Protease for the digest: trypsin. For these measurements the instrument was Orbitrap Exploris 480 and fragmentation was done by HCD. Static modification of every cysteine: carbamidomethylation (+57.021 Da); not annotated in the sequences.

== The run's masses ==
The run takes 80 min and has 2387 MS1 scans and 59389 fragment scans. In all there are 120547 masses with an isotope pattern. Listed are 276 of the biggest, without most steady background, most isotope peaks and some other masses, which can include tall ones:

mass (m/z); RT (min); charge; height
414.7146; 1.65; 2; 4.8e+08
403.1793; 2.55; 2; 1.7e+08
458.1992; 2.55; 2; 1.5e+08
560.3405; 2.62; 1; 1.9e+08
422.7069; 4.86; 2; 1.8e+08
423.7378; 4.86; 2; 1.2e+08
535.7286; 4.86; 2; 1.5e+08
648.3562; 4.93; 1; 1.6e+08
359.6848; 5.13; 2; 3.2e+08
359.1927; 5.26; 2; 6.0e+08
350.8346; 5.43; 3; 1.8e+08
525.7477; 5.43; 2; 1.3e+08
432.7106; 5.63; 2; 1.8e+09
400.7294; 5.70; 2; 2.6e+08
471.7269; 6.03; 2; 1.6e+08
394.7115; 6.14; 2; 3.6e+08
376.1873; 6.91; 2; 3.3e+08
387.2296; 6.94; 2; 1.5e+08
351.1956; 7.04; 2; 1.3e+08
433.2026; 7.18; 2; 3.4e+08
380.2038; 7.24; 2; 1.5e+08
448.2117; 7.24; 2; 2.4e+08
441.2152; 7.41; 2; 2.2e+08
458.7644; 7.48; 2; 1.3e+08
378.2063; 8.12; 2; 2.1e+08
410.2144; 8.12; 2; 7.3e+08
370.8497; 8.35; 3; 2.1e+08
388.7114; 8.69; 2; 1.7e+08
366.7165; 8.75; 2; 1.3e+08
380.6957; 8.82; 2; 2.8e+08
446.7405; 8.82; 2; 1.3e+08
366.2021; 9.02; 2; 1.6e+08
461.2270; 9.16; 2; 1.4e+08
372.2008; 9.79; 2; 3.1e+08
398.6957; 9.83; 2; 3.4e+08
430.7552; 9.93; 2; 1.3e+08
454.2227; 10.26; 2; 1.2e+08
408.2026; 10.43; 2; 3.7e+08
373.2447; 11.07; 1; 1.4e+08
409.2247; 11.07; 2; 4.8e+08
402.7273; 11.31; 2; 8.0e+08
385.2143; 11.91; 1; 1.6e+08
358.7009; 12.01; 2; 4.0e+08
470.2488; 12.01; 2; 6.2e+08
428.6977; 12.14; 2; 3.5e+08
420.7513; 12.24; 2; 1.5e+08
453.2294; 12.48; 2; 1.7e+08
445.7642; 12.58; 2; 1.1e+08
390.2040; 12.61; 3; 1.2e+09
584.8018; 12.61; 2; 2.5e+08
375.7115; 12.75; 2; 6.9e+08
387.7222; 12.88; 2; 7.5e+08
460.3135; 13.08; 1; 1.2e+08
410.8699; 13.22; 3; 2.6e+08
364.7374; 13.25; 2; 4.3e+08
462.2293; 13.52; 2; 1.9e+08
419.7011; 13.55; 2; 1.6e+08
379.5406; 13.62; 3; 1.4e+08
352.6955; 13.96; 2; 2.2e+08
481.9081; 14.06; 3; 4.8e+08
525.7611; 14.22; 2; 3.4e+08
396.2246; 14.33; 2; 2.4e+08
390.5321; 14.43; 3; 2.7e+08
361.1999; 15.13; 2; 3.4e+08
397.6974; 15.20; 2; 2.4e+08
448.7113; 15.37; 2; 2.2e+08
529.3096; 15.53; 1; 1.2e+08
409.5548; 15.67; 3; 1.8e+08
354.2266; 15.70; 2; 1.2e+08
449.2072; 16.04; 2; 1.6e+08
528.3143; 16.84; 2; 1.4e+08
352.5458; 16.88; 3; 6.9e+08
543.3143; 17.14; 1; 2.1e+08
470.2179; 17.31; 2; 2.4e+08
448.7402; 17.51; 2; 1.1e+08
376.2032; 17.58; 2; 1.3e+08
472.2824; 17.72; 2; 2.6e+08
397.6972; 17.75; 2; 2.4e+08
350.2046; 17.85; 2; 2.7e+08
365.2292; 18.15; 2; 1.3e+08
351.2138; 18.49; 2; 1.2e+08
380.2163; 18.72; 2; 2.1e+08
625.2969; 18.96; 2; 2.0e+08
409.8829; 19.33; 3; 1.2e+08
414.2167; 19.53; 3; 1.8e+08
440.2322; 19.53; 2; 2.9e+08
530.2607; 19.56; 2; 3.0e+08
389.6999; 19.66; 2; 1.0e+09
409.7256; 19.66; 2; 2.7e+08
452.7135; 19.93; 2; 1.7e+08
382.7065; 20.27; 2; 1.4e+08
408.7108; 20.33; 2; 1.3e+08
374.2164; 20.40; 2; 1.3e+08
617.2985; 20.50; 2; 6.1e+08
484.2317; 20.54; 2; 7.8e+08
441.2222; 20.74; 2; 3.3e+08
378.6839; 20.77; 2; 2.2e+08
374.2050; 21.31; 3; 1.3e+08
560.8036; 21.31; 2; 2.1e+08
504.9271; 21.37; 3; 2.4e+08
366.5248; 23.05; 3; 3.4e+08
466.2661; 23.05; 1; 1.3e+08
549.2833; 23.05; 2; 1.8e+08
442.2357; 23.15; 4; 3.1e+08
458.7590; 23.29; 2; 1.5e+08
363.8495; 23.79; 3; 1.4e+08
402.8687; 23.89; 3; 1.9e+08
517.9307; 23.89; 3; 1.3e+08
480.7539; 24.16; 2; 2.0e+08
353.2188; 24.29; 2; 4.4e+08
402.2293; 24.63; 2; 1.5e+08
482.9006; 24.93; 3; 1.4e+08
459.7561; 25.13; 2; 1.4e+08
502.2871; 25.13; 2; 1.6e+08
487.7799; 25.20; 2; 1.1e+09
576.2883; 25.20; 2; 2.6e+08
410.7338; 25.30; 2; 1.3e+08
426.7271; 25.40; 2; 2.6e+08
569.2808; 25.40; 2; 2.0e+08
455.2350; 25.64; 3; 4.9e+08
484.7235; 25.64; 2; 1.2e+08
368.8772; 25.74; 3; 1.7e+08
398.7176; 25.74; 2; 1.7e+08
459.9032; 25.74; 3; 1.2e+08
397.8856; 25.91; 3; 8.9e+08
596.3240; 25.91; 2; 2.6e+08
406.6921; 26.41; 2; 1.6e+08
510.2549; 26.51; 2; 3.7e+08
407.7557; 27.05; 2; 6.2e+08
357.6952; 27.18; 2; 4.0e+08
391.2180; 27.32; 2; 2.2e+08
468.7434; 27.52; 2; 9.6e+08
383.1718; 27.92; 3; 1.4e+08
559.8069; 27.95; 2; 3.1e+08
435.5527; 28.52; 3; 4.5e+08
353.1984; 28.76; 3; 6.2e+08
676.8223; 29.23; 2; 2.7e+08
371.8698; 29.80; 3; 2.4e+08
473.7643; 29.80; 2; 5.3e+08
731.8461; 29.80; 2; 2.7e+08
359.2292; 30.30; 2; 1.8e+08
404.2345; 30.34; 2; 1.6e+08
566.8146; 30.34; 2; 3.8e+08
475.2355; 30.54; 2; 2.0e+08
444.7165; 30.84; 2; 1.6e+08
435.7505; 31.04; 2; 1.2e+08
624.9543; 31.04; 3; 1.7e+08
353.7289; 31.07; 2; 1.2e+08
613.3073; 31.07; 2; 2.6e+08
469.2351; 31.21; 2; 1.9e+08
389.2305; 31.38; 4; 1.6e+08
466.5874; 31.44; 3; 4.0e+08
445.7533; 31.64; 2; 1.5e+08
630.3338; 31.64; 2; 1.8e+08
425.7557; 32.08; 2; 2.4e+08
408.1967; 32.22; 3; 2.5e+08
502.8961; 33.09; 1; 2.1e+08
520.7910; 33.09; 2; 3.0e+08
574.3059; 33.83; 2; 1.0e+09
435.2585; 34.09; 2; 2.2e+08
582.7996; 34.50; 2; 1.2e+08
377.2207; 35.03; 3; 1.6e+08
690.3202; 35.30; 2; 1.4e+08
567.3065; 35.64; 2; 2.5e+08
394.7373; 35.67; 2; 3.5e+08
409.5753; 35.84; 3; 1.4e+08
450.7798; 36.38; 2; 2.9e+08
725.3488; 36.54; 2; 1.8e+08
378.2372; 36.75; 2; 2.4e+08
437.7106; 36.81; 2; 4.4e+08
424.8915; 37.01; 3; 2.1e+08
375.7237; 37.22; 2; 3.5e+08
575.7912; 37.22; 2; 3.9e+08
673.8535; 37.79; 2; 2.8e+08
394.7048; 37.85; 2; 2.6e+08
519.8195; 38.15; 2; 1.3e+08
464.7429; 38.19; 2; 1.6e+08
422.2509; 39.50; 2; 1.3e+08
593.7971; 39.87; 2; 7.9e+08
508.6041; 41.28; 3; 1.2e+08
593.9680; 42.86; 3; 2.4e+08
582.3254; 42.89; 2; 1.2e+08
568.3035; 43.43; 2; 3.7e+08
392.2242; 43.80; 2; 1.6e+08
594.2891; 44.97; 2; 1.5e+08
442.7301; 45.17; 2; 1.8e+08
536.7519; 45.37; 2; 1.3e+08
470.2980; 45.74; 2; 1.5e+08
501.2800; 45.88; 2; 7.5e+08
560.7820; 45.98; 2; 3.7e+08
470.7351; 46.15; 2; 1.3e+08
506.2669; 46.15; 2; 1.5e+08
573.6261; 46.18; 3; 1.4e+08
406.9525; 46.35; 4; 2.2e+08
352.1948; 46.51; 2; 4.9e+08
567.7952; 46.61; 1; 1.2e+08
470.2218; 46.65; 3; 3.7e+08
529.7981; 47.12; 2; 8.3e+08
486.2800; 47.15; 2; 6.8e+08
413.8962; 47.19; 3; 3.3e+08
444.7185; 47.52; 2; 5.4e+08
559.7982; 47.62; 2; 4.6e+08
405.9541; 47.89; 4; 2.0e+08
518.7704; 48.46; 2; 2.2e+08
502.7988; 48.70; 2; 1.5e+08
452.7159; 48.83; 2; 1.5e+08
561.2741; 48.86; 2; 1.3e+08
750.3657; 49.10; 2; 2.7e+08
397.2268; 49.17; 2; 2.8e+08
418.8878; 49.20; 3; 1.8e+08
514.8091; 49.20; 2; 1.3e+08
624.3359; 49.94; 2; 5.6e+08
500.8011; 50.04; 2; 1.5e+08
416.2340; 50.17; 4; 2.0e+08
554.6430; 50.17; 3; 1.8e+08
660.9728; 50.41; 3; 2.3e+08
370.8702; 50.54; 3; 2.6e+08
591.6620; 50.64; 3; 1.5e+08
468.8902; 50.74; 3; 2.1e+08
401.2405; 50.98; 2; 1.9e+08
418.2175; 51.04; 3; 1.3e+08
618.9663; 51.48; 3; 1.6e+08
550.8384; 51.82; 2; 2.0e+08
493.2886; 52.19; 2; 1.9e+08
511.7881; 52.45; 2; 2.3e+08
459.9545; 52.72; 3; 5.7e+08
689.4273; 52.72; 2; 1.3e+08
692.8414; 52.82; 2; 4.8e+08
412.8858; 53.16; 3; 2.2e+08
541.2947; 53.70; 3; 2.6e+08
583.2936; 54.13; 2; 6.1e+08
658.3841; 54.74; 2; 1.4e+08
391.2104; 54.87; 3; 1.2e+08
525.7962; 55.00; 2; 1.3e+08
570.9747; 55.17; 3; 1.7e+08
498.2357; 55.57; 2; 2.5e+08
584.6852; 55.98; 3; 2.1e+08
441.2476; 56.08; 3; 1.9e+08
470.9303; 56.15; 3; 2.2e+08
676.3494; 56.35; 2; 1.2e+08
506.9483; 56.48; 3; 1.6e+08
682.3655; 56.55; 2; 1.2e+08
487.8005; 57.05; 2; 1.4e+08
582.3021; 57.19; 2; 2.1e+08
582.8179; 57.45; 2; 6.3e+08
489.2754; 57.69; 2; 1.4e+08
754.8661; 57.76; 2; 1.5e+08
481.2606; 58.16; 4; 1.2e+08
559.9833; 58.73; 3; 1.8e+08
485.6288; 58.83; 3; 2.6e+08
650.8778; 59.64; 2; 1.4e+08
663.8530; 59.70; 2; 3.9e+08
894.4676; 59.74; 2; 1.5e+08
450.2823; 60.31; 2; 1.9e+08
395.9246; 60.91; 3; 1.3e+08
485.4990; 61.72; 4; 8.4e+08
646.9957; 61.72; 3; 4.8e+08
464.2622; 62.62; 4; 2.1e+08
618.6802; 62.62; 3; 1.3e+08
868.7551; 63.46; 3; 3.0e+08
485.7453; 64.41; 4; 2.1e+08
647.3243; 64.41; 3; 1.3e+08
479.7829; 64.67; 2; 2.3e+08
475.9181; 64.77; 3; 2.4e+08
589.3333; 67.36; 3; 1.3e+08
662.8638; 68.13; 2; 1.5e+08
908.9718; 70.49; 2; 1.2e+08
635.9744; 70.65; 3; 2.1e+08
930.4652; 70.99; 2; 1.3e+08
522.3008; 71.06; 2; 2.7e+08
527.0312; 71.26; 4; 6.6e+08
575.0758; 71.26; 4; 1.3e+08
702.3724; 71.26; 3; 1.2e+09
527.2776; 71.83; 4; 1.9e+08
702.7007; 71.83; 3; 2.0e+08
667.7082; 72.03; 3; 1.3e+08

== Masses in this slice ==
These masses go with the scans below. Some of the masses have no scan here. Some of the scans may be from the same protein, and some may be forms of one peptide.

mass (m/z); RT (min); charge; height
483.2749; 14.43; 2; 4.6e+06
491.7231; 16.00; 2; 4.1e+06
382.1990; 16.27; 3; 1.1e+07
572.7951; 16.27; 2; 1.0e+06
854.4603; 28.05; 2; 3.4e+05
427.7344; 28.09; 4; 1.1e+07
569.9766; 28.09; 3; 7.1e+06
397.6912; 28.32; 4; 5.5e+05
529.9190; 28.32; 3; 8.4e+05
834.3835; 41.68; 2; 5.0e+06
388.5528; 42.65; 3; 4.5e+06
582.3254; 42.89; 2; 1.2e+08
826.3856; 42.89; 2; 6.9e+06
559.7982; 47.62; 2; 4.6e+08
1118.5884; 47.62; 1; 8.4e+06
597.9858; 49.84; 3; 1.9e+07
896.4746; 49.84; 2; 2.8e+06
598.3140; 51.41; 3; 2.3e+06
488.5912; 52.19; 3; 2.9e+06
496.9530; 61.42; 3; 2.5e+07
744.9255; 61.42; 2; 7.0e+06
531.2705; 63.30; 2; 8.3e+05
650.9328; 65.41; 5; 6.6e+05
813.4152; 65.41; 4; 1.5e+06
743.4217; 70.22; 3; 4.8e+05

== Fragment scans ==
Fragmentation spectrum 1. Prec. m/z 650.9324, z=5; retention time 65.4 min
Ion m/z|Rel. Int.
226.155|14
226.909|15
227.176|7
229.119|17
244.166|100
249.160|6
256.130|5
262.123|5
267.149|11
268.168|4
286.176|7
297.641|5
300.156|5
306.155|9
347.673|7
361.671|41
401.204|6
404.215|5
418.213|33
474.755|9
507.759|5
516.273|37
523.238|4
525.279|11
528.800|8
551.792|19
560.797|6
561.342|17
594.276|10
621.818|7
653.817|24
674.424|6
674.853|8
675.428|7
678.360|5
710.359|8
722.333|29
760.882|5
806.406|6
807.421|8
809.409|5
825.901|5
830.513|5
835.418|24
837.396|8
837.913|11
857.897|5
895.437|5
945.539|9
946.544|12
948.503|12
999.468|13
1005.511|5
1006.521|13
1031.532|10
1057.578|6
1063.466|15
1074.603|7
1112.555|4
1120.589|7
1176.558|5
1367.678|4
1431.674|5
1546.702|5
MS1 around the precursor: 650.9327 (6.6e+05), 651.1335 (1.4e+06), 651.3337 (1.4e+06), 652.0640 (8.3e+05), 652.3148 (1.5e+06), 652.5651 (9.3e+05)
Assignments:
y2 +PK: 244.17
y12 2+: 653.82
y13 2+ +I: 710.36
y14 2+ +T: 760.88
y15 2+ +P: 809.41
y16 2+ +G: 837.91
y17 2+ +D: 895.44
b4: 523.24
b4 2+: 262.12
b5 +A: 594.28
b5 2+: 297.64
b6 +Q: 722.33
b6 2+: 361.67
b7 +L: 835.42
b7 2+: 418.21
b8 +L: 948.50
b8 2+: 474.76
b9 2+ +T: 525.28
b10 +A: 1120.59
b10 2+: 560.80
b12 2+ +ID: 674.85
y2-H2O: 226.16
y12-CH4SO 2+: 621.82
y13-CH4SO 2+: 678.36
b9-H2O: 1031.53
b9-H2O 2+: 516.27
b10-H2O 2+: 551.79
a7: 807.42
int LL: 227.18
int ID: 229.12
int GPT: 256.13
int LTA-H2O: 268.17
int LTA: 286.18
int AID: 300.16
int TAID: 401.20
Best candidate: RHDNAQLLTAIDLDGPTIGLARVGSM(+15.99)CDPK (confident)

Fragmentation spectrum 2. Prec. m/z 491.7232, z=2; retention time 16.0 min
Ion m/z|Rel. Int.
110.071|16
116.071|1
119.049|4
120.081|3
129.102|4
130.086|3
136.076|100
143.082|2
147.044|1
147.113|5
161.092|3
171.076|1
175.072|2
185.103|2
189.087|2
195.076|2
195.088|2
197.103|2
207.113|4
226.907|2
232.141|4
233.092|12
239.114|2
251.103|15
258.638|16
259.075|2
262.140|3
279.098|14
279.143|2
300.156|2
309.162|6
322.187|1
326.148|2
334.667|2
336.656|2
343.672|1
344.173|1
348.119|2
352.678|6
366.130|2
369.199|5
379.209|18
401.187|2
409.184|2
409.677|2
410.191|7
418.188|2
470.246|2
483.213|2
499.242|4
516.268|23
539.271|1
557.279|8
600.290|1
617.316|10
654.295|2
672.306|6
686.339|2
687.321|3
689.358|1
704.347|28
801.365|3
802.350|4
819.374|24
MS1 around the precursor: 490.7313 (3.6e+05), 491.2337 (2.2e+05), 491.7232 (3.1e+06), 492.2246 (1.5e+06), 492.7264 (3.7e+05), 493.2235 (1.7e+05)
Assignments:
y2 +RF: 322.19
y3 +G: 379.21
y4 +H: 516.27
y4 2+: 258.64
y5 +T: 617.32
y5 2+: 309.16
y6 +S: 704.35
y6 2+: 352.68
y7 +D: 819.37
y7 2+: 410.19
b2 +YD: 279.10
b3 +S: 366.13
b7 2+: 409.18
y4-NH3: 499.24
y5-NH3: 600.29
y5-H2O 2+: 300.16
y6-H2O: 686.34
y6-NH3: 687.32
y6-H2O 2+: 343.67
y7-H2O: 801.37
y7-NH3: 802.35
y7-H2O 2+: 401.19
b3-H2O: 348.12
a2: 251.10
p-NH3 2+: 483.21
int ST-CO: 161.09
int ST-H2O: 171.08
int ST: 189.09
int HG: 195.09
int TH: 239.11
int STH: 326.15
H immonium: 110.07
F immonium: 120.08
Y immonium: 136.08
Best candidate: YDSTHGRF (confident)

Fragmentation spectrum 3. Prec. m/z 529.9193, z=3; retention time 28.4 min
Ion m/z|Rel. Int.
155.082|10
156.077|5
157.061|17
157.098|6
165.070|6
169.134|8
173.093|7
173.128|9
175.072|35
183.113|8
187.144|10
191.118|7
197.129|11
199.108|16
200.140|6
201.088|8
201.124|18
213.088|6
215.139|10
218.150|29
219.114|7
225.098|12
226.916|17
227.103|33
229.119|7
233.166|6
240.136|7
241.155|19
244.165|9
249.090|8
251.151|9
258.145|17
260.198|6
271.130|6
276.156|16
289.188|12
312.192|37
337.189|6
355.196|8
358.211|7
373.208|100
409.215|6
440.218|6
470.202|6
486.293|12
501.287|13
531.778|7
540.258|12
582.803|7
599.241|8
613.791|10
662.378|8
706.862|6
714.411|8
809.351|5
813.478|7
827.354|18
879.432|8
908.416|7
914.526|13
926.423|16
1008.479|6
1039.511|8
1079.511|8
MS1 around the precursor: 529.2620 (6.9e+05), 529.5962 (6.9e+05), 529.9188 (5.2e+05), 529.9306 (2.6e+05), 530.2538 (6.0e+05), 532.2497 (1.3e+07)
Assignments:
y2 +AK: 218.15
y6: 662.38
y8 +GC: 879.43
y8 2+: 440.22
y9 +E: 1008.48
y10 +A: 1079.51
y10 2+: 540.26
y11 2+ +F: 613.79
b2 +IT: 215.14
y2-H2O: 200.14
y2-NH3: 201.12
b2-H2O: 197.13
a2: 187.14
Best candidate: ITM(+15.99)FAEGCHGHLAK (confident)

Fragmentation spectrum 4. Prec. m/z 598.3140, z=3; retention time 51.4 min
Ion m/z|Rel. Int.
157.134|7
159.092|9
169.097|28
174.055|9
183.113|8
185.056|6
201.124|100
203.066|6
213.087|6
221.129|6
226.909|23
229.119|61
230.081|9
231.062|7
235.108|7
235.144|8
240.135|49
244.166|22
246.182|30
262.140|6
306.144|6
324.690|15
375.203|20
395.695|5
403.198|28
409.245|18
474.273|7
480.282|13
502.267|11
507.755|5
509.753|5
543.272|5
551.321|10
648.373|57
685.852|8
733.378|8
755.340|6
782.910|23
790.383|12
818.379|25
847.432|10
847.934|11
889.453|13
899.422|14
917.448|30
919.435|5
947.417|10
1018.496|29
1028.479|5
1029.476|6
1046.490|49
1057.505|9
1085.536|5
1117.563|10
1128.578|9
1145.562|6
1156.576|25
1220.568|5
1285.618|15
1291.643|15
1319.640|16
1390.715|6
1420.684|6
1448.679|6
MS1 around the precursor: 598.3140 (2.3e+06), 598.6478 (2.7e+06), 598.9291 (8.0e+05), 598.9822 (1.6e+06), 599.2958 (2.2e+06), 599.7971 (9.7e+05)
Assignments:
y2 +VK: 246.18
y3 +Y: 409.25
y4 +A: 480.28
y5 +A: 551.32
y6 +P: 648.37
y6 2+: 324.69
y13 2+: 733.38
y14 2+ +V: 782.91
y15 2+ +E: 847.43
b2 +VE: 229.12
b8: 899.42
b9 +F: 1046.49
b10 +V: 1145.56
b9-H2O: 1028.48
a2: 201.12
a9: 1018.50
a10: 1117.56
int PA: 169.10
int AY: 235.11
int PAA: 240.14
int AAY: 306.14
int PAAY: 403.20
int PAAYV: 502.27
y15 2+ isotope: 847.93
b9-H2O isotope: 1029.48
Best candidate: VEVNDRQ(+0.98)GFVPAAYVK (possible) or VEVN(+0.98)DRQGFVPAAYVK (possible)

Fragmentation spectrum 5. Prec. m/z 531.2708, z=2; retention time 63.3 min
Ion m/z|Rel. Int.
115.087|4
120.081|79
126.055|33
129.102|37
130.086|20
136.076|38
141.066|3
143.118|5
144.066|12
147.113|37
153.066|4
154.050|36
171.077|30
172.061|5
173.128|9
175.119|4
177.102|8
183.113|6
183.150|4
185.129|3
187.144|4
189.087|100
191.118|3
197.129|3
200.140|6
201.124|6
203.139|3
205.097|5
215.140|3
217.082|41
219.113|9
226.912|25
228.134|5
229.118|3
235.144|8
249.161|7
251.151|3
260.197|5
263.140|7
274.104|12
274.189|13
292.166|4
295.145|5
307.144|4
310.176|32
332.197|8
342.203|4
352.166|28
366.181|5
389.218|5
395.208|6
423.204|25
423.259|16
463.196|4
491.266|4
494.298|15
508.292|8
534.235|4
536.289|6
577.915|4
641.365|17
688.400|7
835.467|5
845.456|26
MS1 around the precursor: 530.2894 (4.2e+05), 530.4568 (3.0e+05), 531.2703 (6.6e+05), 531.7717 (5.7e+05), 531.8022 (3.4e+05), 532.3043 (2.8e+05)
Assignments:
y1 +K: 147.11
y2 +Y: 310.18
y3 +L: 423.26
y4 +A: 494.30
y5 +F: 641.37
y7 +GF: 845.46
b2 +SE: 217.08
b3 +G: 274.10
y1-H2O: 129.10
y1-NH3: 130.09
y2-H2O: 292.17
a2: 189.09
int GF-CO: 177.10
int AL: 185.13
int FA-CO: 191.12
int GF: 205.10
int FA: 219.11
int FF: 295.15
int FAL: 332.20
int GFF: 352.17
int FFA: 366.18
int GFFA: 423.20
F immonium: 120.08
Y immonium: 136.08
Best candidate: SEGFFALYK (confident)

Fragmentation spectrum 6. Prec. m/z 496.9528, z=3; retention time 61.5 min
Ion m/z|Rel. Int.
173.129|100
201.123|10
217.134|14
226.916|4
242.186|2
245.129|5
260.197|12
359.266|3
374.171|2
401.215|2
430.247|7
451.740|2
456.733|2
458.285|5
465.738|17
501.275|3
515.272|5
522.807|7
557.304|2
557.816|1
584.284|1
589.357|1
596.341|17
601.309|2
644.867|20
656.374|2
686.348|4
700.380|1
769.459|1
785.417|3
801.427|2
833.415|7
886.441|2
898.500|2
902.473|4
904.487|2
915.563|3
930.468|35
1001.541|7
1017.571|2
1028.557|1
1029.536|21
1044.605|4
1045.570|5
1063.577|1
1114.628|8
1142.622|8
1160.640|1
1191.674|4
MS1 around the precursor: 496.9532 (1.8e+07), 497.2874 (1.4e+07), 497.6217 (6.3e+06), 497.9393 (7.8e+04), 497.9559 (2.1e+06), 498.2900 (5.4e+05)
Assignments:
y2 +LK: 260.20
y3 +V: 359.27
y5 +TE: 589.36
y8 +ARV: 915.56
y8 2+: 458.29
y9 +E: 1044.61
y9 2+: 522.81
y10 +F: 1191.67
y10 2+: 596.34
y11 2+ +P: 644.87
y11 3+: 430.25
b2 +SI: 201.12
b7: 801.43
b7 2+: 401.22
b9 +VT: 1001.54
b9 2+: 501.28
y2-H2O: 242.19
a2: 173.13
int PF-CO: 217.13
int PF: 245.13
int PFE: 374.17
int PFEAR: 601.31
int PFEARV: 700.38
Best candidate: SIPFEARVTEVLK (confident)

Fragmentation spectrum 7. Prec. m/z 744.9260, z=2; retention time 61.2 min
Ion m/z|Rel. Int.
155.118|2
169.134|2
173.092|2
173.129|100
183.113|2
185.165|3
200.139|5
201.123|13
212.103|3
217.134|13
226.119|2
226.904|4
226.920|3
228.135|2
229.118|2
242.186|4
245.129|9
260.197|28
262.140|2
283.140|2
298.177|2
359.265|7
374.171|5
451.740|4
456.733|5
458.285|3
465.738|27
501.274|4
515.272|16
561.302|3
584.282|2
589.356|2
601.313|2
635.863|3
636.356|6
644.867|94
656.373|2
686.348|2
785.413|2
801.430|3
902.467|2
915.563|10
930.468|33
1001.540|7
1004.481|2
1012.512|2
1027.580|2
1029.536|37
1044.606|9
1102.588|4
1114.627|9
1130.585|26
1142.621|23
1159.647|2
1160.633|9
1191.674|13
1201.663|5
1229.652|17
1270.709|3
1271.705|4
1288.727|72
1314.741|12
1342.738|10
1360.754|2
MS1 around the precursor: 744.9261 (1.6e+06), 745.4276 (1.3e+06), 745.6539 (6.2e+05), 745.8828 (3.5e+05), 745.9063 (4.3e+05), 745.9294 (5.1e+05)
Same neutral mass as scan 6, in a different charge state and at about the same time. Shared peaks include that scan's y2, y3, y5, y8, y8 2+, y9, y10 and y11 2+.
Assignments:
y2 +LK: 260.20
y3 +V: 359.27
y5 +TE: 589.36
y8 +ARV: 915.56
y8 2+: 458.29
y9 +E: 1044.61
y10 +F: 1191.67
y11 +P: 1288.73
y11 2+: 644.87
b2 +SI: 201.12
b3 +P: 298.18
b7: 801.43
b9 +VT: 1001.54
b9 2+: 501.27
b10 +E: 1130.59
b11 +V: 1229.65
b12 +L: 1342.74
y2-H2O: 242.19
y9-NH3: 1027.58
y11-H2O: 1270.71
y11-NH3: 1271.71
y11-H2O 2+: 635.86
y11-NH3 2+: 636.36
b2-H2O: 183.11
a2: 173.13
a10: 1102.59
a11: 1201.66
a12: 1314.74
int PF-CO: 217.13
int EV: 229.12
int PF: 245.13
int PFE: 374.17
int PFEAR: 601.31
Best candidate: SIPFEARVTEVLK (confident)

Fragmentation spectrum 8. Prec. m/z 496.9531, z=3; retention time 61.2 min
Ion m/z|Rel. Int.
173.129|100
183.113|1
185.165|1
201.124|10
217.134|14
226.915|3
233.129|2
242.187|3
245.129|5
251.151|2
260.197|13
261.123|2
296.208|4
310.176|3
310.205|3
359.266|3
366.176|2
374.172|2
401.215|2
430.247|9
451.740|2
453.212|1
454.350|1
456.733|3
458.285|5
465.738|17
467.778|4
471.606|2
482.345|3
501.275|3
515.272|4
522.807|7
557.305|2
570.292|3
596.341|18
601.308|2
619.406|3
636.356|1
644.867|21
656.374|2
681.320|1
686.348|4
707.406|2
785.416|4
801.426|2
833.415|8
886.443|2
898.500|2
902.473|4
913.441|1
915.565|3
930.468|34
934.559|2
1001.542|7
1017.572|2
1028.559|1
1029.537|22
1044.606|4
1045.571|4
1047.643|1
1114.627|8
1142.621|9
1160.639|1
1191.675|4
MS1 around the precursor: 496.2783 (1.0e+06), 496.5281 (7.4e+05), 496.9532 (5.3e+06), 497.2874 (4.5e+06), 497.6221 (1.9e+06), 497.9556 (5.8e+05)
Same neutral mass as scan 7, at another charge and at about the same time. The peaks in common include that scan's b9 2+, y2, y3, y8, y8 2+, y9, y10 and y11 2+.
Assignments:
y2 +LK: 260.20
y3 +V: 359.27
y8: 915.57
y8 2+: 458.29
y9 +E: 1044.61
y9 2+: 522.81
y10 +F: 1191.68
y10 2+: 596.34
y11 2+ +P: 644.87
y11 3+: 430.25
b2 +SI: 201.12
b7: 801.43
b7 2+: 401.22
b9 +VT: 1001.54
b9 2+: 501.28
y2-H2O: 242.19
y11-NH3 2+: 636.36
b2-H2O: 183.11
a2: 173.13
int PF-CO: 217.13
int PF: 245.13
int PFE: 374.17
int PFEAR: 601.31
Best candidate: SIPFEARVTEVLK (confident)

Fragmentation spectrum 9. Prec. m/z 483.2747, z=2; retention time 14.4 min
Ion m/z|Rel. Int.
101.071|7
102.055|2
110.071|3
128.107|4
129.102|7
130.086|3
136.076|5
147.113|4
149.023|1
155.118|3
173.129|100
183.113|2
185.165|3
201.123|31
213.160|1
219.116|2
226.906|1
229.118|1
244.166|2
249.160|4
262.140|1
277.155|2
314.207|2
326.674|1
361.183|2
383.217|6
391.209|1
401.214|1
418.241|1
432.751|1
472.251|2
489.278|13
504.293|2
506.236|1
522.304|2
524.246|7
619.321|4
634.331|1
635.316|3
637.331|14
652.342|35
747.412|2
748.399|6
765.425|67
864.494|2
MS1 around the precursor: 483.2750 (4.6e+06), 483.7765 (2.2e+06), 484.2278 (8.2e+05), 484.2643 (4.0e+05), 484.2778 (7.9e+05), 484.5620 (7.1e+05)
Assignments:
y1 +K: 147.11
y2 +D: 262.14
y3 +R: 418.24
y4 +A: 489.28
y5 +Y: 652.34
y5 2+: 326.67
y6 +L: 765.43
y6 2+: 383.22
y7 +V: 864.49
y7 2+: 432.75
b2 +TV: 201.12
b3 +L: 314.21
y1-H2O: 129.10
y1-NH3: 130.09
y3-NH3: 401.21
y4-NH3: 472.25
y5-H2O: 634.33
y5-NH3: 635.32
y6-H2O: 747.41
y6-NH3: 748.40
b2-H2O: 183.11
a2: 173.13
int VL-CO: 185.17
int VL: 213.16
int LY-CO: 249.16
int LY: 277.16
int YAR: 391.21
int LYAR: 504.29
int YARD: 506.24
Y immonium: 136.08
Best candidate: TVLYARDK (possible) or TVIYARDK (possible)

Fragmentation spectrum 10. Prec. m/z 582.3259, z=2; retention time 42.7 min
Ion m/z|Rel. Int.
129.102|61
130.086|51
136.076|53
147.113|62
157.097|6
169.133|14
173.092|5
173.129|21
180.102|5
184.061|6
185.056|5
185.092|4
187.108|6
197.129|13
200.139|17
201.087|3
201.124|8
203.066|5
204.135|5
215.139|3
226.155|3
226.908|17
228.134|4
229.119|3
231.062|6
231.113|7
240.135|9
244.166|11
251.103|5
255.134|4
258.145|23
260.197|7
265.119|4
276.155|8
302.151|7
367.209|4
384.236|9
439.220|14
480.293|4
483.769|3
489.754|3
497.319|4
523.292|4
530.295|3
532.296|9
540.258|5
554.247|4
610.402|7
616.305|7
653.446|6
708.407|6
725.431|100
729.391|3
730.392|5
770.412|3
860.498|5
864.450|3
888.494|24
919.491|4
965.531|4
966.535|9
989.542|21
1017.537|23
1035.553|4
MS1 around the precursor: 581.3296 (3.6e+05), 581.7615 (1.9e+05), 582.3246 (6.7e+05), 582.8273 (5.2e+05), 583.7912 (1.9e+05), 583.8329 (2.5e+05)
Assignments:
y1 +K: 147.11
y2 +E: 276.16
y3 +Y: 439.22
y4 +D: 554.25
b2 +NI: 228.13
b3 +R: 384.24
b4 +L: 497.32
b5 +I: 610.40
b6 +D: 725.43
b7 +Y: 888.49
b8 +E: 1017.54
y1-H2O: 129.10
y1-NH3: 130.09
y2-H2O: 258.15
y7-NH3: 919.49
b3-NH3: 367.21
b4-NH3: 480.29
b6-NH3: 708.41
a2: 200.14
a7: 860.50
a8: 989.54
int ID-CO: 201.12
int ID: 229.12
Y immonium: 136.08
Best candidate: NIRLIDYEK (confident)

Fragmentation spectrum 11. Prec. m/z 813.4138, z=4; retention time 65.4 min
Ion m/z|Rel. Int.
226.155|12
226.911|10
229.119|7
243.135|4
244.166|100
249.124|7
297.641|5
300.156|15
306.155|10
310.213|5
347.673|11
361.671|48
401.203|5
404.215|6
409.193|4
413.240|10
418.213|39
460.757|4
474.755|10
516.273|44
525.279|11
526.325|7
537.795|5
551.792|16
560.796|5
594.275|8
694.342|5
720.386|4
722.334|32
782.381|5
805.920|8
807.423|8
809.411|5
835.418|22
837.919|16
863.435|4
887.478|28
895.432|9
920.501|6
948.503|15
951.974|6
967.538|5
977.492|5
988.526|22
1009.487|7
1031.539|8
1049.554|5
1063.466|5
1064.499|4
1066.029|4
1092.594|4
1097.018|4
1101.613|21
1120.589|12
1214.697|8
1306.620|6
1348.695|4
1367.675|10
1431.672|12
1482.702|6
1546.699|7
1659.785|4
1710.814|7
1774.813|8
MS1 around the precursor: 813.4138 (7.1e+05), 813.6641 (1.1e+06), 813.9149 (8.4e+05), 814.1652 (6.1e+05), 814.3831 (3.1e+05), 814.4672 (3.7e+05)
Same neutral mass as scan 1, at another charge and at about the same time. Recurring here: that scan's b8 2+, b9 2+, b10, b10 2+, y2, y15 2+, y16 2+ and y17 2+.
Assignments:
y2 +PK: 244.17
y12: 1306.62
y15 2+ +PTI: 809.41
y16 2+ +G: 837.92
y17 2+ +D: 895.43
y18 2+ +L: 951.97
y19 2+ +D: 1009.49
y20 2+ +I: 1066.03
b3 +RHD: 409.19
b5 +NA: 594.28
b5 2+: 297.64
b6 +Q: 722.33
b6 2+: 361.67
b7 +L: 835.42
b7 2+: 418.21
b8 +L: 948.50
b8 2+: 474.76
b9 +T: 1049.55
b9 2+: 525.28
b10 +A: 1120.59
b10 2+: 560.80
b12 +ID: 1348.70
y2-H2O: 226.16
y16-CH4SO 2+: 805.92
y17-CH4SO 2+: 863.44
y19-CH4SO 2+: 977.49
b9-H2O: 1031.54
b9-H2O 2+: 516.27
b10-H2O 2+: 551.79
a6: 694.34
a7: 807.42
a8: 920.50
a10: 1092.59
int ID: 229.12
int AID: 300.16
int TAID: 401.20
int AIDL: 413.24
Best candidate: RHDNAQLLTAIDLDGPTIGLARVGSM(+15.99)CDPK (probable)

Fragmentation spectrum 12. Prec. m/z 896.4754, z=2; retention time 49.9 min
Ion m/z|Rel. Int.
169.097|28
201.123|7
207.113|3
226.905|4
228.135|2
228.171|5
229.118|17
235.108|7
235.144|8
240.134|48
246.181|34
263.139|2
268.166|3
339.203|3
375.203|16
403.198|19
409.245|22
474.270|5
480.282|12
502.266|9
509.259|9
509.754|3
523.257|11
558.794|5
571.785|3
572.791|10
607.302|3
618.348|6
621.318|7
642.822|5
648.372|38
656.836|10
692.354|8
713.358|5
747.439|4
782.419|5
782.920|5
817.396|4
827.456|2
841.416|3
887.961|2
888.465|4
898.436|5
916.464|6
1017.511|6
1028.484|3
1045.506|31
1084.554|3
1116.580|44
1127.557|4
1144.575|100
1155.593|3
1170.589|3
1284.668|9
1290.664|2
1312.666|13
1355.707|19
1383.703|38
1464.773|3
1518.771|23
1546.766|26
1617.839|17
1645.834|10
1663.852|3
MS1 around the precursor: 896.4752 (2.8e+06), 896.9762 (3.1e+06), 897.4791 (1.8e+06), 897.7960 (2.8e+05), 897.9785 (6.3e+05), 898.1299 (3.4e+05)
Assignments:
y2 +VK: 246.18
y3 +Y: 409.25
y4 +A: 480.28
y6 +PA: 648.37
y7 +V: 747.44
y11 2+: 618.35
y13 +ND: 1464.77
y14 2+ +V: 782.42
b2 +VE: 229.12
b6: 713.36
b7 +Q: 841.42
b8 +G: 898.44
b9 +F: 1045.51
b9 2+: 523.26
b10 +V: 1144.58
b10 2+: 572.79
b11 2+ +P: 621.32
b12 +A: 1312.67
b12 2+: 656.84
b13 +A: 1383.70
b13 2+: 692.35
b14 +Y: 1546.77
b15 +V: 1645.83
y2-H2O: 228.17
b9-NH3: 1028.48
b10-NH3: 1127.56
a2: 201.12
a9: 1017.51
a10: 1116.58
a12: 1284.67
a13: 1355.71
a14: 1518.77
a15: 1617.84
p-NH3 2+: 887.96
int PA: 169.10
int AY-CO: 207.11
int AY: 235.11
int YV-CO: 235.14
int PAA: 240.13
int YV: 263.14
int VPA: 268.17
int VPAA: 339.20
int PAAY: 403.20
int PAAYV: 502.27
y14 2+ isotope: 782.92
p-NH3 2+ isotope: 888.47
Best candidate: VEVNDRQGFVPAAYVK (confident)

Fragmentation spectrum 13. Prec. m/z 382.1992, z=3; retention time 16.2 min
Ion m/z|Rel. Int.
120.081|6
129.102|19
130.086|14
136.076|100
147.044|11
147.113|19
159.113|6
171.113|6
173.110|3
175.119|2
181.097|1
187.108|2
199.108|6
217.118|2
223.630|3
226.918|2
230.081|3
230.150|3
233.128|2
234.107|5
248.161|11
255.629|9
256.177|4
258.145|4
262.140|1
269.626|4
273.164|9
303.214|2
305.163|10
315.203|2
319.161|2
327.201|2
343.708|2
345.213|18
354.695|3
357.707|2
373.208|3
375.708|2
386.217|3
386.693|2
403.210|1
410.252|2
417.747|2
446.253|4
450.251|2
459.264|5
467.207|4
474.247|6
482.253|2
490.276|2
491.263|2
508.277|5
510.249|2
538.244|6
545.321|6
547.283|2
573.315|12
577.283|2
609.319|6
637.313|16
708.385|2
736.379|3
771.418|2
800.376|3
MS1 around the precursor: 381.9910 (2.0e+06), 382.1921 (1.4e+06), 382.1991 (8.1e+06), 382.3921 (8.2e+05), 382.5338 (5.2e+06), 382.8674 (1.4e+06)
Assignments:
y1 +K: 147.11
y2 +T: 248.16
y3 +P: 345.21
y3 2+: 173.11
y4 +Y: 508.28
y7 2+ +RAV: 417.75
y8 2+ +M(+15.99): 491.26
b3 +YM(+15.99)R: 467.21
b3 2+: 234.11
b4 +A: 538.24
b4 2+: 269.63
b5 +V: 637.31
b5 2+: 319.16
b6 +Y: 800.38
y1-H2O: 129.10
y1-NH3: 130.09
y2-H2O: 230.15
y3-H2O: 327.20
y8-CH4SO 2+: 459.26
b3-CH4SO: 403.21
b4-CH4SO: 474.25
b5-CH4SO: 573.32
b6-CH4SO: 736.38
a4: 510.25
a5: 609.32
int AV: 171.11
int PT-H2O: 181.10
int PT: 199.11
int RAVY: 490.28
Y immonium: 136.08
Best candidate: YM(+15.99)RAVYPTK (confident)

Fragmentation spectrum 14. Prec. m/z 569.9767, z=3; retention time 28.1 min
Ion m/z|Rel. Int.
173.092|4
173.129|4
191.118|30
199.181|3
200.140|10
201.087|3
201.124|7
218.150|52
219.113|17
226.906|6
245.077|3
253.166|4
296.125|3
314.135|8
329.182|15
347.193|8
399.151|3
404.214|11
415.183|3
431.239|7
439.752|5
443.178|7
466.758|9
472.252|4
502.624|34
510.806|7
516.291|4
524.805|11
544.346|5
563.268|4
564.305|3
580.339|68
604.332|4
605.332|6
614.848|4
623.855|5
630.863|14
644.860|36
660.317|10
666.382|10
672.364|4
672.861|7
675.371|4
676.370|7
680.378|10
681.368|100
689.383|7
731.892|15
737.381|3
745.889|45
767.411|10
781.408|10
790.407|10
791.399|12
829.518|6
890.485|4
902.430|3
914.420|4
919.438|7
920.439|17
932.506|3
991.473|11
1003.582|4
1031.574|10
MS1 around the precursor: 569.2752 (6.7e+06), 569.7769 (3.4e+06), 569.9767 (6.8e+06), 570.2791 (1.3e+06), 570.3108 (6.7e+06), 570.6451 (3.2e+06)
Assignments:
y2 +AK: 218.15
y3 +E: 347.19
y5 +TD: 563.27
y6 +P: 660.32
y13 3+: 502.62
b4: 472.25
b7 2+ +HLR: 439.75
b9 2+ +AV: 524.81
b11 2+ +PT: 623.86
b12 2+ +D: 681.37
b13 2+ +E: 745.89
b14 2+ +A: 781.41
y2-H2O: 200.14
y2-NH3: 201.12
y3-H2O: 329.18
b7-NH3 2+: 431.24
b8-NH3: 932.51
b8-NH3 2+: 466.76
b9-NH3: 1031.57
b9-NH3 2+: 516.29
b11-H2O 2+: 614.85
b12-H2O 2+: 672.36
b12-NH3 2+: 672.86
b13-NH3 2+: 737.38
p-NH3 3+: 564.31
int EA-CO: 173.09
int EA: 201.09
int DE: 245.08
int PTD-H2O: 296.13
int PTD: 314.14
int PTDE: 443.18
Best candidate: SDLRHLRAVPTDEAK (confident)

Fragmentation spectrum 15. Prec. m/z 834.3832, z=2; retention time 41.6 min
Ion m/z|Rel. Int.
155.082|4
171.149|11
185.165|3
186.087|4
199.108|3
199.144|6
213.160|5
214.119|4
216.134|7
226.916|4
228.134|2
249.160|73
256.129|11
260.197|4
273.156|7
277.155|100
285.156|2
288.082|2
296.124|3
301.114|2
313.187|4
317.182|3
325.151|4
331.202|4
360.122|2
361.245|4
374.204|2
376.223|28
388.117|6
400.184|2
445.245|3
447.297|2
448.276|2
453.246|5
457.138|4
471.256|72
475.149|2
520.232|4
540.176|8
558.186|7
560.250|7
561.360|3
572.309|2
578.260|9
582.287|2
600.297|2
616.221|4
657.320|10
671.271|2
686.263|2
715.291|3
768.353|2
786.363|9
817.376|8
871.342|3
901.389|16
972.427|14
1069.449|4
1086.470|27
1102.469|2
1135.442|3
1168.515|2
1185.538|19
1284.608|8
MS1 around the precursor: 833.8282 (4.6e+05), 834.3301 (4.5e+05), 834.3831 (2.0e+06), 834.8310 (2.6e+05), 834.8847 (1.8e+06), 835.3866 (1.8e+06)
Assignments: -
Best candidate: none found

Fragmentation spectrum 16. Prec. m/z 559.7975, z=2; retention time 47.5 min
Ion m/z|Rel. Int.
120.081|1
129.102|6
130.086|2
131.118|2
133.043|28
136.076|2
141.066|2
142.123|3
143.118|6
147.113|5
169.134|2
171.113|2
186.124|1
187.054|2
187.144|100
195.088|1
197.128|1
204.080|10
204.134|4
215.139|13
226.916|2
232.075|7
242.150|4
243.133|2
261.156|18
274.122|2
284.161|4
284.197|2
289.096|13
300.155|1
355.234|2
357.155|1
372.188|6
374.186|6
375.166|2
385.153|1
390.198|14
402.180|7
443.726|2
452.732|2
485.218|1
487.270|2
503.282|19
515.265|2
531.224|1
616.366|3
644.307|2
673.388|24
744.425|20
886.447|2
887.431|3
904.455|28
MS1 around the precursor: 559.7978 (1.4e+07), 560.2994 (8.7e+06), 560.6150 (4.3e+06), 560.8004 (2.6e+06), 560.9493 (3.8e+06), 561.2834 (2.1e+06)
Assignments:
y1 +K: 147.11
y2 +G: 204.13
y3 +G: 261.16
y4 +E: 390.20
y5 +L: 503.28
y6 +I: 616.37
y7 +G: 673.39
y8 +A: 744.43
y9 +C: 904.46
y9 2+: 452.73
b2 +TL: 215.14
b3 +C: 375.17
y1-H2O: 129.10
y1-NH3: 130.09
y2-H2O: 186.12
y4-H2O: 372.19
y9-H2O: 886.45
y9-NH3: 887.43
y9-H2O 2+: 443.73
b2-H2O: 197.13
b5-H2O: 485.22
a2: 187.14
int GI-CO: 143.12
int GI: 171.11
int CA-CO: 204.08
int CA: 232.08
int AGI: 242.15
int LE: 243.13
int LC: 274.12
int GIL: 284.20
int CAG: 289.10
int LEG: 300.16
int AGIL: 355.23
int LCAG: 402.18
C(cam) immonium: 133.04
Best candidate: TLCAGILEGGK (confident)

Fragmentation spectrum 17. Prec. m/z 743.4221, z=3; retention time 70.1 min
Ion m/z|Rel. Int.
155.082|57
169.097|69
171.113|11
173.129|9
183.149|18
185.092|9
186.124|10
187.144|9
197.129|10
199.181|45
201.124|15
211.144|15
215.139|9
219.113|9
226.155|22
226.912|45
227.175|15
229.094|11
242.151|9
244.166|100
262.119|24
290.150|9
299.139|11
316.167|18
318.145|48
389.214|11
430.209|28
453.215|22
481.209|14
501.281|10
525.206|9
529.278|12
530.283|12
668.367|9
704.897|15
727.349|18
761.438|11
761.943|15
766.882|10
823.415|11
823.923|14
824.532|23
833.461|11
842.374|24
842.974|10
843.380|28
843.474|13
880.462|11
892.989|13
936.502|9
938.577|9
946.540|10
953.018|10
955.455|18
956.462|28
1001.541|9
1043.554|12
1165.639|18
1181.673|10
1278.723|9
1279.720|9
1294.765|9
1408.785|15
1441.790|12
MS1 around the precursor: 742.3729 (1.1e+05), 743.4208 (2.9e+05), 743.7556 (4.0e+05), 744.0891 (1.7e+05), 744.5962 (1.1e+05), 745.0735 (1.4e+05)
Assignments:
y2 +PK: 244.17
y7: 824.53
y8 +N: 938.58
y10 +NQ(+0.98): 1181.67
y11 +L: 1294.77
y12 +N: 1408.79
y12 2+: 704.90
y13 2+ +I: 761.44
y14 2+ +Y: 842.97
y16 2+ +GY: 953.02
y17 2+ +P: 1001.54
b2 +LL: 227.18
b16 2+: 936.50
y2-H2O: 226.16
a2: 199.18
int PGY: 318.15
int PGYY: 481.21
y13 2+ isotope: 761.94
y14 2+ isotope: 843.47
Best candidate: LLPGYYINLNQ(+0.98)NPRTLLPK (possible) or LLPGYYINLN(+0.98)QNPRTLLPK (possible)

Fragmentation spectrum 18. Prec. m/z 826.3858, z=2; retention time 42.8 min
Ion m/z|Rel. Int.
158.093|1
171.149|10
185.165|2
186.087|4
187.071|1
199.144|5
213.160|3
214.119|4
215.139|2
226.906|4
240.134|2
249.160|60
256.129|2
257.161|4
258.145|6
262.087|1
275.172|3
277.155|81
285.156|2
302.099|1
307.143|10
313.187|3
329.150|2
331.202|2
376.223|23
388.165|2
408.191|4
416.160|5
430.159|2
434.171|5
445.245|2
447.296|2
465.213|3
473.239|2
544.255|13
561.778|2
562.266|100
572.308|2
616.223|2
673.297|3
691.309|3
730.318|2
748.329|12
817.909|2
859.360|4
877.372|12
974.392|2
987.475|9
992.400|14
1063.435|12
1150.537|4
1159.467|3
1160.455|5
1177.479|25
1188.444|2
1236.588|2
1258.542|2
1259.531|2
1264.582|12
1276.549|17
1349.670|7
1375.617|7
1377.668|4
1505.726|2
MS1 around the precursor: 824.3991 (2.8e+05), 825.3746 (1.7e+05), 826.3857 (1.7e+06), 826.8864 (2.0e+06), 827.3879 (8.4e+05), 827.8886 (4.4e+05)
Assignments:
y2 +CK: 307.14
y3 +T: 408.19
y4 +G: 465.21
y5 +P: 562.27
y6 +E: 691.31
y7 +G: 748.33
y8 +E: 877.37
y9 +D: 992.40
y10 +A: 1063.44
y11 +N: 1177.48
y12 +V: 1276.55
y13 +V: 1375.62
b2 +YL: 277.16
b3 +V: 376.22
y5-H2O: 544.26
y6-H2O: 673.30
y7-H2O: 730.32
y8-H2O: 859.36
y9-H2O: 974.39
y11-H2O: 1159.47
y11-NH3: 1160.46
y12-H2O: 1258.54
y12-NH3: 1259.53
b5-NH3: 572.31
a2: 249.16
int NA-CO: 158.09
int VV-CO: 171.15
int LV-CO: 185.17
int NA: 186.09
int AD: 187.07
int VV: 199.14
int LV: 213.16
int VN: 214.12
int PGT: 256.13
int TC: 262.09
int VNA: 285.16
int DEG: 302.10
int VVN: 313.19
int PGTC: 416.16
int NADE: 430.16
Best candidate: YLVVNADEGEPGTCK (confident)

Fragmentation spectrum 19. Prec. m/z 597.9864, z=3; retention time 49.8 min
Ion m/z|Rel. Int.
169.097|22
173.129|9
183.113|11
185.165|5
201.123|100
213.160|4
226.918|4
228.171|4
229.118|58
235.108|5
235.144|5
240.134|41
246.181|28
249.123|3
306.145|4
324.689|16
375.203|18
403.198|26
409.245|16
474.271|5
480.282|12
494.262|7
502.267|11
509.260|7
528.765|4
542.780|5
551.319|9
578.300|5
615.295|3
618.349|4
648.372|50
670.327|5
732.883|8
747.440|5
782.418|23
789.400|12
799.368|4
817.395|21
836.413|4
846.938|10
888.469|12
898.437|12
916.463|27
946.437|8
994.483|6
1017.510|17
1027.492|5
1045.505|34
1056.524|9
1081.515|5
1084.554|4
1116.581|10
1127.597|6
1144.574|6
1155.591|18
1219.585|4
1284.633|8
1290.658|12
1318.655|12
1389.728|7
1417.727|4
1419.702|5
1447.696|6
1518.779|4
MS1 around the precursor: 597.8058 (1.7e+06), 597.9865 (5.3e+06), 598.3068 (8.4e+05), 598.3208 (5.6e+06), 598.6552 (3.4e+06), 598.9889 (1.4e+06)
Same neutral mass as scan 12, at another charge and at about the same time. Recurring here: scan 12's b10, y2, y3, y4, y6, y7, y11 2+ and y14 2+.
Assignments:
y2 +VK: 246.18
y3 +Y: 409.25
y4 +A: 480.28
y5 +A: 551.32
y6 +P: 648.37
y6 2+: 324.69
y7 +V: 747.44
y11 2+: 618.35
y13 2+ +ND: 732.88
y14 2+ +V: 782.42
y15 2+ +E: 846.94
b2 +VE: 229.12
b8: 898.44
b9 +F: 1045.51
b10 +V: 1144.57
y2-H2O: 228.17
b9-H2O: 1027.49
a2: 201.12
a9: 1017.51
a10: 1116.58
int PA: 169.10
int AY: 235.11
int PAA: 240.13
int AAY: 306.15
int PAAY: 403.20
int PAAYV: 502.27
Best candidate: VEVNDRQGFVPAAYVK (confident)

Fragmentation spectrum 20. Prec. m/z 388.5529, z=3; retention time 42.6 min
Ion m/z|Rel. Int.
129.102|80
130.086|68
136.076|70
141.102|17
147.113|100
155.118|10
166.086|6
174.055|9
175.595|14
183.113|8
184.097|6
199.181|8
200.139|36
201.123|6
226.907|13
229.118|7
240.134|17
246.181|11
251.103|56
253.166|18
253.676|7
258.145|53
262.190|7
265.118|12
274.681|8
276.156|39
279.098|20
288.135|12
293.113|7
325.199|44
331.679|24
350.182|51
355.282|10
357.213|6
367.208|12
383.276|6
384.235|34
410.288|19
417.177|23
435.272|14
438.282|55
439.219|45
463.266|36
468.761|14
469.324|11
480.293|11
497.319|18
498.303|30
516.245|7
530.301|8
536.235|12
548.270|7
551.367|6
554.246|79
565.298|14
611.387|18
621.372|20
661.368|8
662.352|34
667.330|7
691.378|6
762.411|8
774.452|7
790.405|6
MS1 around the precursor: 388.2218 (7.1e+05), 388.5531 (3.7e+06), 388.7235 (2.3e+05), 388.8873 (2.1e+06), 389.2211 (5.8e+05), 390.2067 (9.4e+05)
Same neutral mass as scan 10, at another charge and at about the same time. Shared peaks include that scan's b3, b4, y1, y2, y3 and y4.
Assignments:
y1 +K: 147.11
y2 +E: 276.16
y3 +Y: 439.22
y4 +D: 554.25
y5 +I: 667.33
y7 2+ +RL: 468.76
b3 +NIR: 384.24
b4 +L: 497.32
y1-H2O: 129.10
y1-NH3: 130.09
y2-H2O: 258.15
y4-H2O: 536.24
y6-H2O: 762.41
b3-NH3: 367.21
b4-NH3: 480.29
a2: 200.14
a4: 469.32
int ID-CO: 201.12
int ID: 229.12
int DY-CO: 251.10
int YE-CO: 265.12
int DY: 279.10
int YE: 293.11
int IRL: 383.28
int RLID: 498.30
Y immonium: 136.08
Best candidate: NIRLIDYEK (confident)

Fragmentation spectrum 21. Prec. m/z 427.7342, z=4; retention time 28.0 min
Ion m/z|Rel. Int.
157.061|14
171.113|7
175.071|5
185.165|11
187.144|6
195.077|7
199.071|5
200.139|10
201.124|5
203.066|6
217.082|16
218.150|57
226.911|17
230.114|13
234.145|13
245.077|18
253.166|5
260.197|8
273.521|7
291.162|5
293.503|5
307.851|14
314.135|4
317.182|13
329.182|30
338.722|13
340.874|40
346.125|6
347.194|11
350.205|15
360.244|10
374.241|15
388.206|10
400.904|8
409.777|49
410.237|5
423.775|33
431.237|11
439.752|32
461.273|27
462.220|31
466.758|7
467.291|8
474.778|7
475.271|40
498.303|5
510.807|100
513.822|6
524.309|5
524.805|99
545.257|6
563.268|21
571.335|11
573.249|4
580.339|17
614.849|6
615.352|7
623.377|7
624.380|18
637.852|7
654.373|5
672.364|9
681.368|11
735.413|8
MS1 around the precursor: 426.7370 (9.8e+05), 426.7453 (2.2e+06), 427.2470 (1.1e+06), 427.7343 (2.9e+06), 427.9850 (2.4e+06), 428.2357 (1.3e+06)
Same neutral mass as scan 14, in a different charge state and at about the same time. Shared peaks include that scan's b7 2+, b9 2+, b12 2+, y2, y3 and y5.
Assignments:
y2 +AK: 218.15
y3 +E: 347.19
y4 +D: 462.22
y5 +T: 563.27
b2 +SD: 203.07
b7 2+: 439.75
b7 3+: 293.50
b8 2+ +A: 475.27
b8 3+: 317.18
b9 2+ +V: 524.81
b9 3+: 350.21
b12 2+ +PTD: 681.37
y2-H2O: 200.14
y2-NH3: 201.12
y3-H2O: 329.18
y5-H2O: 545.26
b7-NH3 2+: 431.24
b8-NH3 2+: 466.76
b11-H2O 2+: 614.85
b12-H2O 2+: 672.36
a2: 175.07
int AV: 171.11
int TD-H2O: 199.07
int TD: 217.08
int DE: 245.08
int PTD: 314.14
int TDE: 346.13
b11-H2O 2+ isotope: 615.35
Best candidate: SDLRHLRAVPTDEAK (confident)

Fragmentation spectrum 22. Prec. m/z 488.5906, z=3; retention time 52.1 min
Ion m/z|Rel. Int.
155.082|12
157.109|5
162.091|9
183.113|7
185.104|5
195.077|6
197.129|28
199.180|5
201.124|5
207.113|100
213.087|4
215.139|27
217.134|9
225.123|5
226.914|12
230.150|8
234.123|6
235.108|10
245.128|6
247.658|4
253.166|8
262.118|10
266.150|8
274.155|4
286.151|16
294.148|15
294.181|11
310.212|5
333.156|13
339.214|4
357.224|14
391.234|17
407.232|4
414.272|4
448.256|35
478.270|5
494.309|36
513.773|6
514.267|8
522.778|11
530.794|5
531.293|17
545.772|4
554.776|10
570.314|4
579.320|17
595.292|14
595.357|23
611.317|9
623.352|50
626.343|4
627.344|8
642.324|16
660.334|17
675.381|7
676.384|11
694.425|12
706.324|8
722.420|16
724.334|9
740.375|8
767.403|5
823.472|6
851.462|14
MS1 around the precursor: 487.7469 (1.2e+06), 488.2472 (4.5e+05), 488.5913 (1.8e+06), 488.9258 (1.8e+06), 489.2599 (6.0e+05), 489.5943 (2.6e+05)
Assignments:
y2 +FK: 294.18
y3 +P: 391.23
y4 +G: 448.26
y5 +M(+15.99): 595.29
y6 +E: 724.33
y9 2+ +REV: 554.78
y10 2+ +I: 611.32
y5-CH4SO: 531.29
y6-CH4SO: 660.33
y6-H2O: 706.32
y9-CH4SO 2+: 522.78
y9-H2O 2+: 545.77
y10-CH4SO 2+: 579.32
b2-H2O: 225.12
b4-H2O: 494.31
b4-H2O 2+: 247.66
b5-H2O: 623.35
b6-H2O: 722.42
b7-H2O: 851.46
a2: 215.14
Best candidate: ELIREVEM(+15.99)GPFK (confident)

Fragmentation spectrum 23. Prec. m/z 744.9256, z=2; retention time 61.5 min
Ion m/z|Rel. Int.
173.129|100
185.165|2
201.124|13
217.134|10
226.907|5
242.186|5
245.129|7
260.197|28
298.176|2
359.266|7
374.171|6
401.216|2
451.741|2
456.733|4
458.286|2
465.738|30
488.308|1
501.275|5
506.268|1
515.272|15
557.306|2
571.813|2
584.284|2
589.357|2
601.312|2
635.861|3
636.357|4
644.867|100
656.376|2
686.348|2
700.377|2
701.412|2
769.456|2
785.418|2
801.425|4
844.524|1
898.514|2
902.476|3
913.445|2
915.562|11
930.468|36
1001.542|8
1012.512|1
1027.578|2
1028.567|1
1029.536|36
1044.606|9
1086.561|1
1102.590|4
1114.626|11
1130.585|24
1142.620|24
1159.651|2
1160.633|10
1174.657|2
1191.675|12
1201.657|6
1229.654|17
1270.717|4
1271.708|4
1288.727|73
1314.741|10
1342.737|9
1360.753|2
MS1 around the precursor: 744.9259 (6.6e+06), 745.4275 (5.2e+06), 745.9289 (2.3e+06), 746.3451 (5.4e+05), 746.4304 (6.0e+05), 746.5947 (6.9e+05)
The same neutral mass as scan 6, in a different charge state and at about the same time. Recurring here: scan 6's y2, y3, y5, y8, y8 2+, y9, y10 and y11 2+.
Assignments:
y2 +LK: 260.20
y3 +V: 359.27
y4 +E: 488.31
y5 +T: 589.36
y7 +RV: 844.52
y8 +A: 915.56
y8 2+: 458.29
y9 +E: 1044.61
y10 +F: 1191.68
y11 +P: 1288.73
y11 2+: 644.87
y12 2+ +I: 701.41
b2 +SI: 201.12
b3 +P: 298.18
b7: 801.43
b7 2+: 401.22
b9 +VT: 1001.54
b9 2+: 501.28
b10 +E: 1130.59
b11 +V: 1229.65
b12 +L: 1342.74
y2-H2O: 242.19
y9-NH3: 1027.58
y10-NH3: 1174.66
y11-H2O: 1270.72
y11-NH3: 1271.71
y11-H2O 2+: 635.86
y11-NH3 2+: 636.36
a2: 173.13
a10: 1102.59
a11: 1201.66
a12: 1314.74
int PF-CO: 217.13
int PF: 245.13
int PFE: 374.17
int PFEAR: 601.31
int PFEARV: 700.38
Best candidate: SIPFEARVTEVLK (confident)

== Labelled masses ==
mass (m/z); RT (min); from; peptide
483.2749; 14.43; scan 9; TVLYARDK (I or L uncertain)
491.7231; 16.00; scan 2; YDSTHGRF
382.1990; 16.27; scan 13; YM(+15.99)RAVYPTK
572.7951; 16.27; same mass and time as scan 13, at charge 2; YM(+15.99)RAVYPTK
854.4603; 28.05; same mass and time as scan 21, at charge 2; SDLRHLRAVPTDEAK
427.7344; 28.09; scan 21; SDLRHLRAVPTDEAK
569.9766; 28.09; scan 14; SDLRHLRAVPTDEAK
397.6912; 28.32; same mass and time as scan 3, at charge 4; ITM(+15.99)FAEGCHGHLAK
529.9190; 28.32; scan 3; ITM(+15.99)FAEGCHGHLAK
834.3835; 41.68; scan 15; not assigned
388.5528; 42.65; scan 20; NIRLIDYEK
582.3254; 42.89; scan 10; NIRLIDYEK
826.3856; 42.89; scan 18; YLVVNADEGEPGTCK
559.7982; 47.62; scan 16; TLCAGILEGGK
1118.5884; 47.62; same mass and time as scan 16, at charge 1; TLCAGILEGGK
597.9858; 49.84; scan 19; VEVNDRQGFVPAAYVK
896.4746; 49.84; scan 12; VEVNDRQGFVPAAYVK
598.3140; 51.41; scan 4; VEVNDRQ(+0.98)GFVPAAYVK (site uncertain)
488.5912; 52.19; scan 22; ELIREVEM(+15.99)GPFK
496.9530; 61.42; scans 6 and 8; SIPFEARVTEVLK
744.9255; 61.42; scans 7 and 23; SIPFEARVTEVLK
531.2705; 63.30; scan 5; SEGFFALYK
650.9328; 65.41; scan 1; RHDNAQLLTAIDLDGPTIGLARVGSM(+15.99)CDPK
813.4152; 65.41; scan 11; RHDNAQLLTAIDLDGPTIGLARVGSM(+15.99)CDPK
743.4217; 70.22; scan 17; LLPGYYINLNQ(+0.98)NPRTLLPK (site uncertain)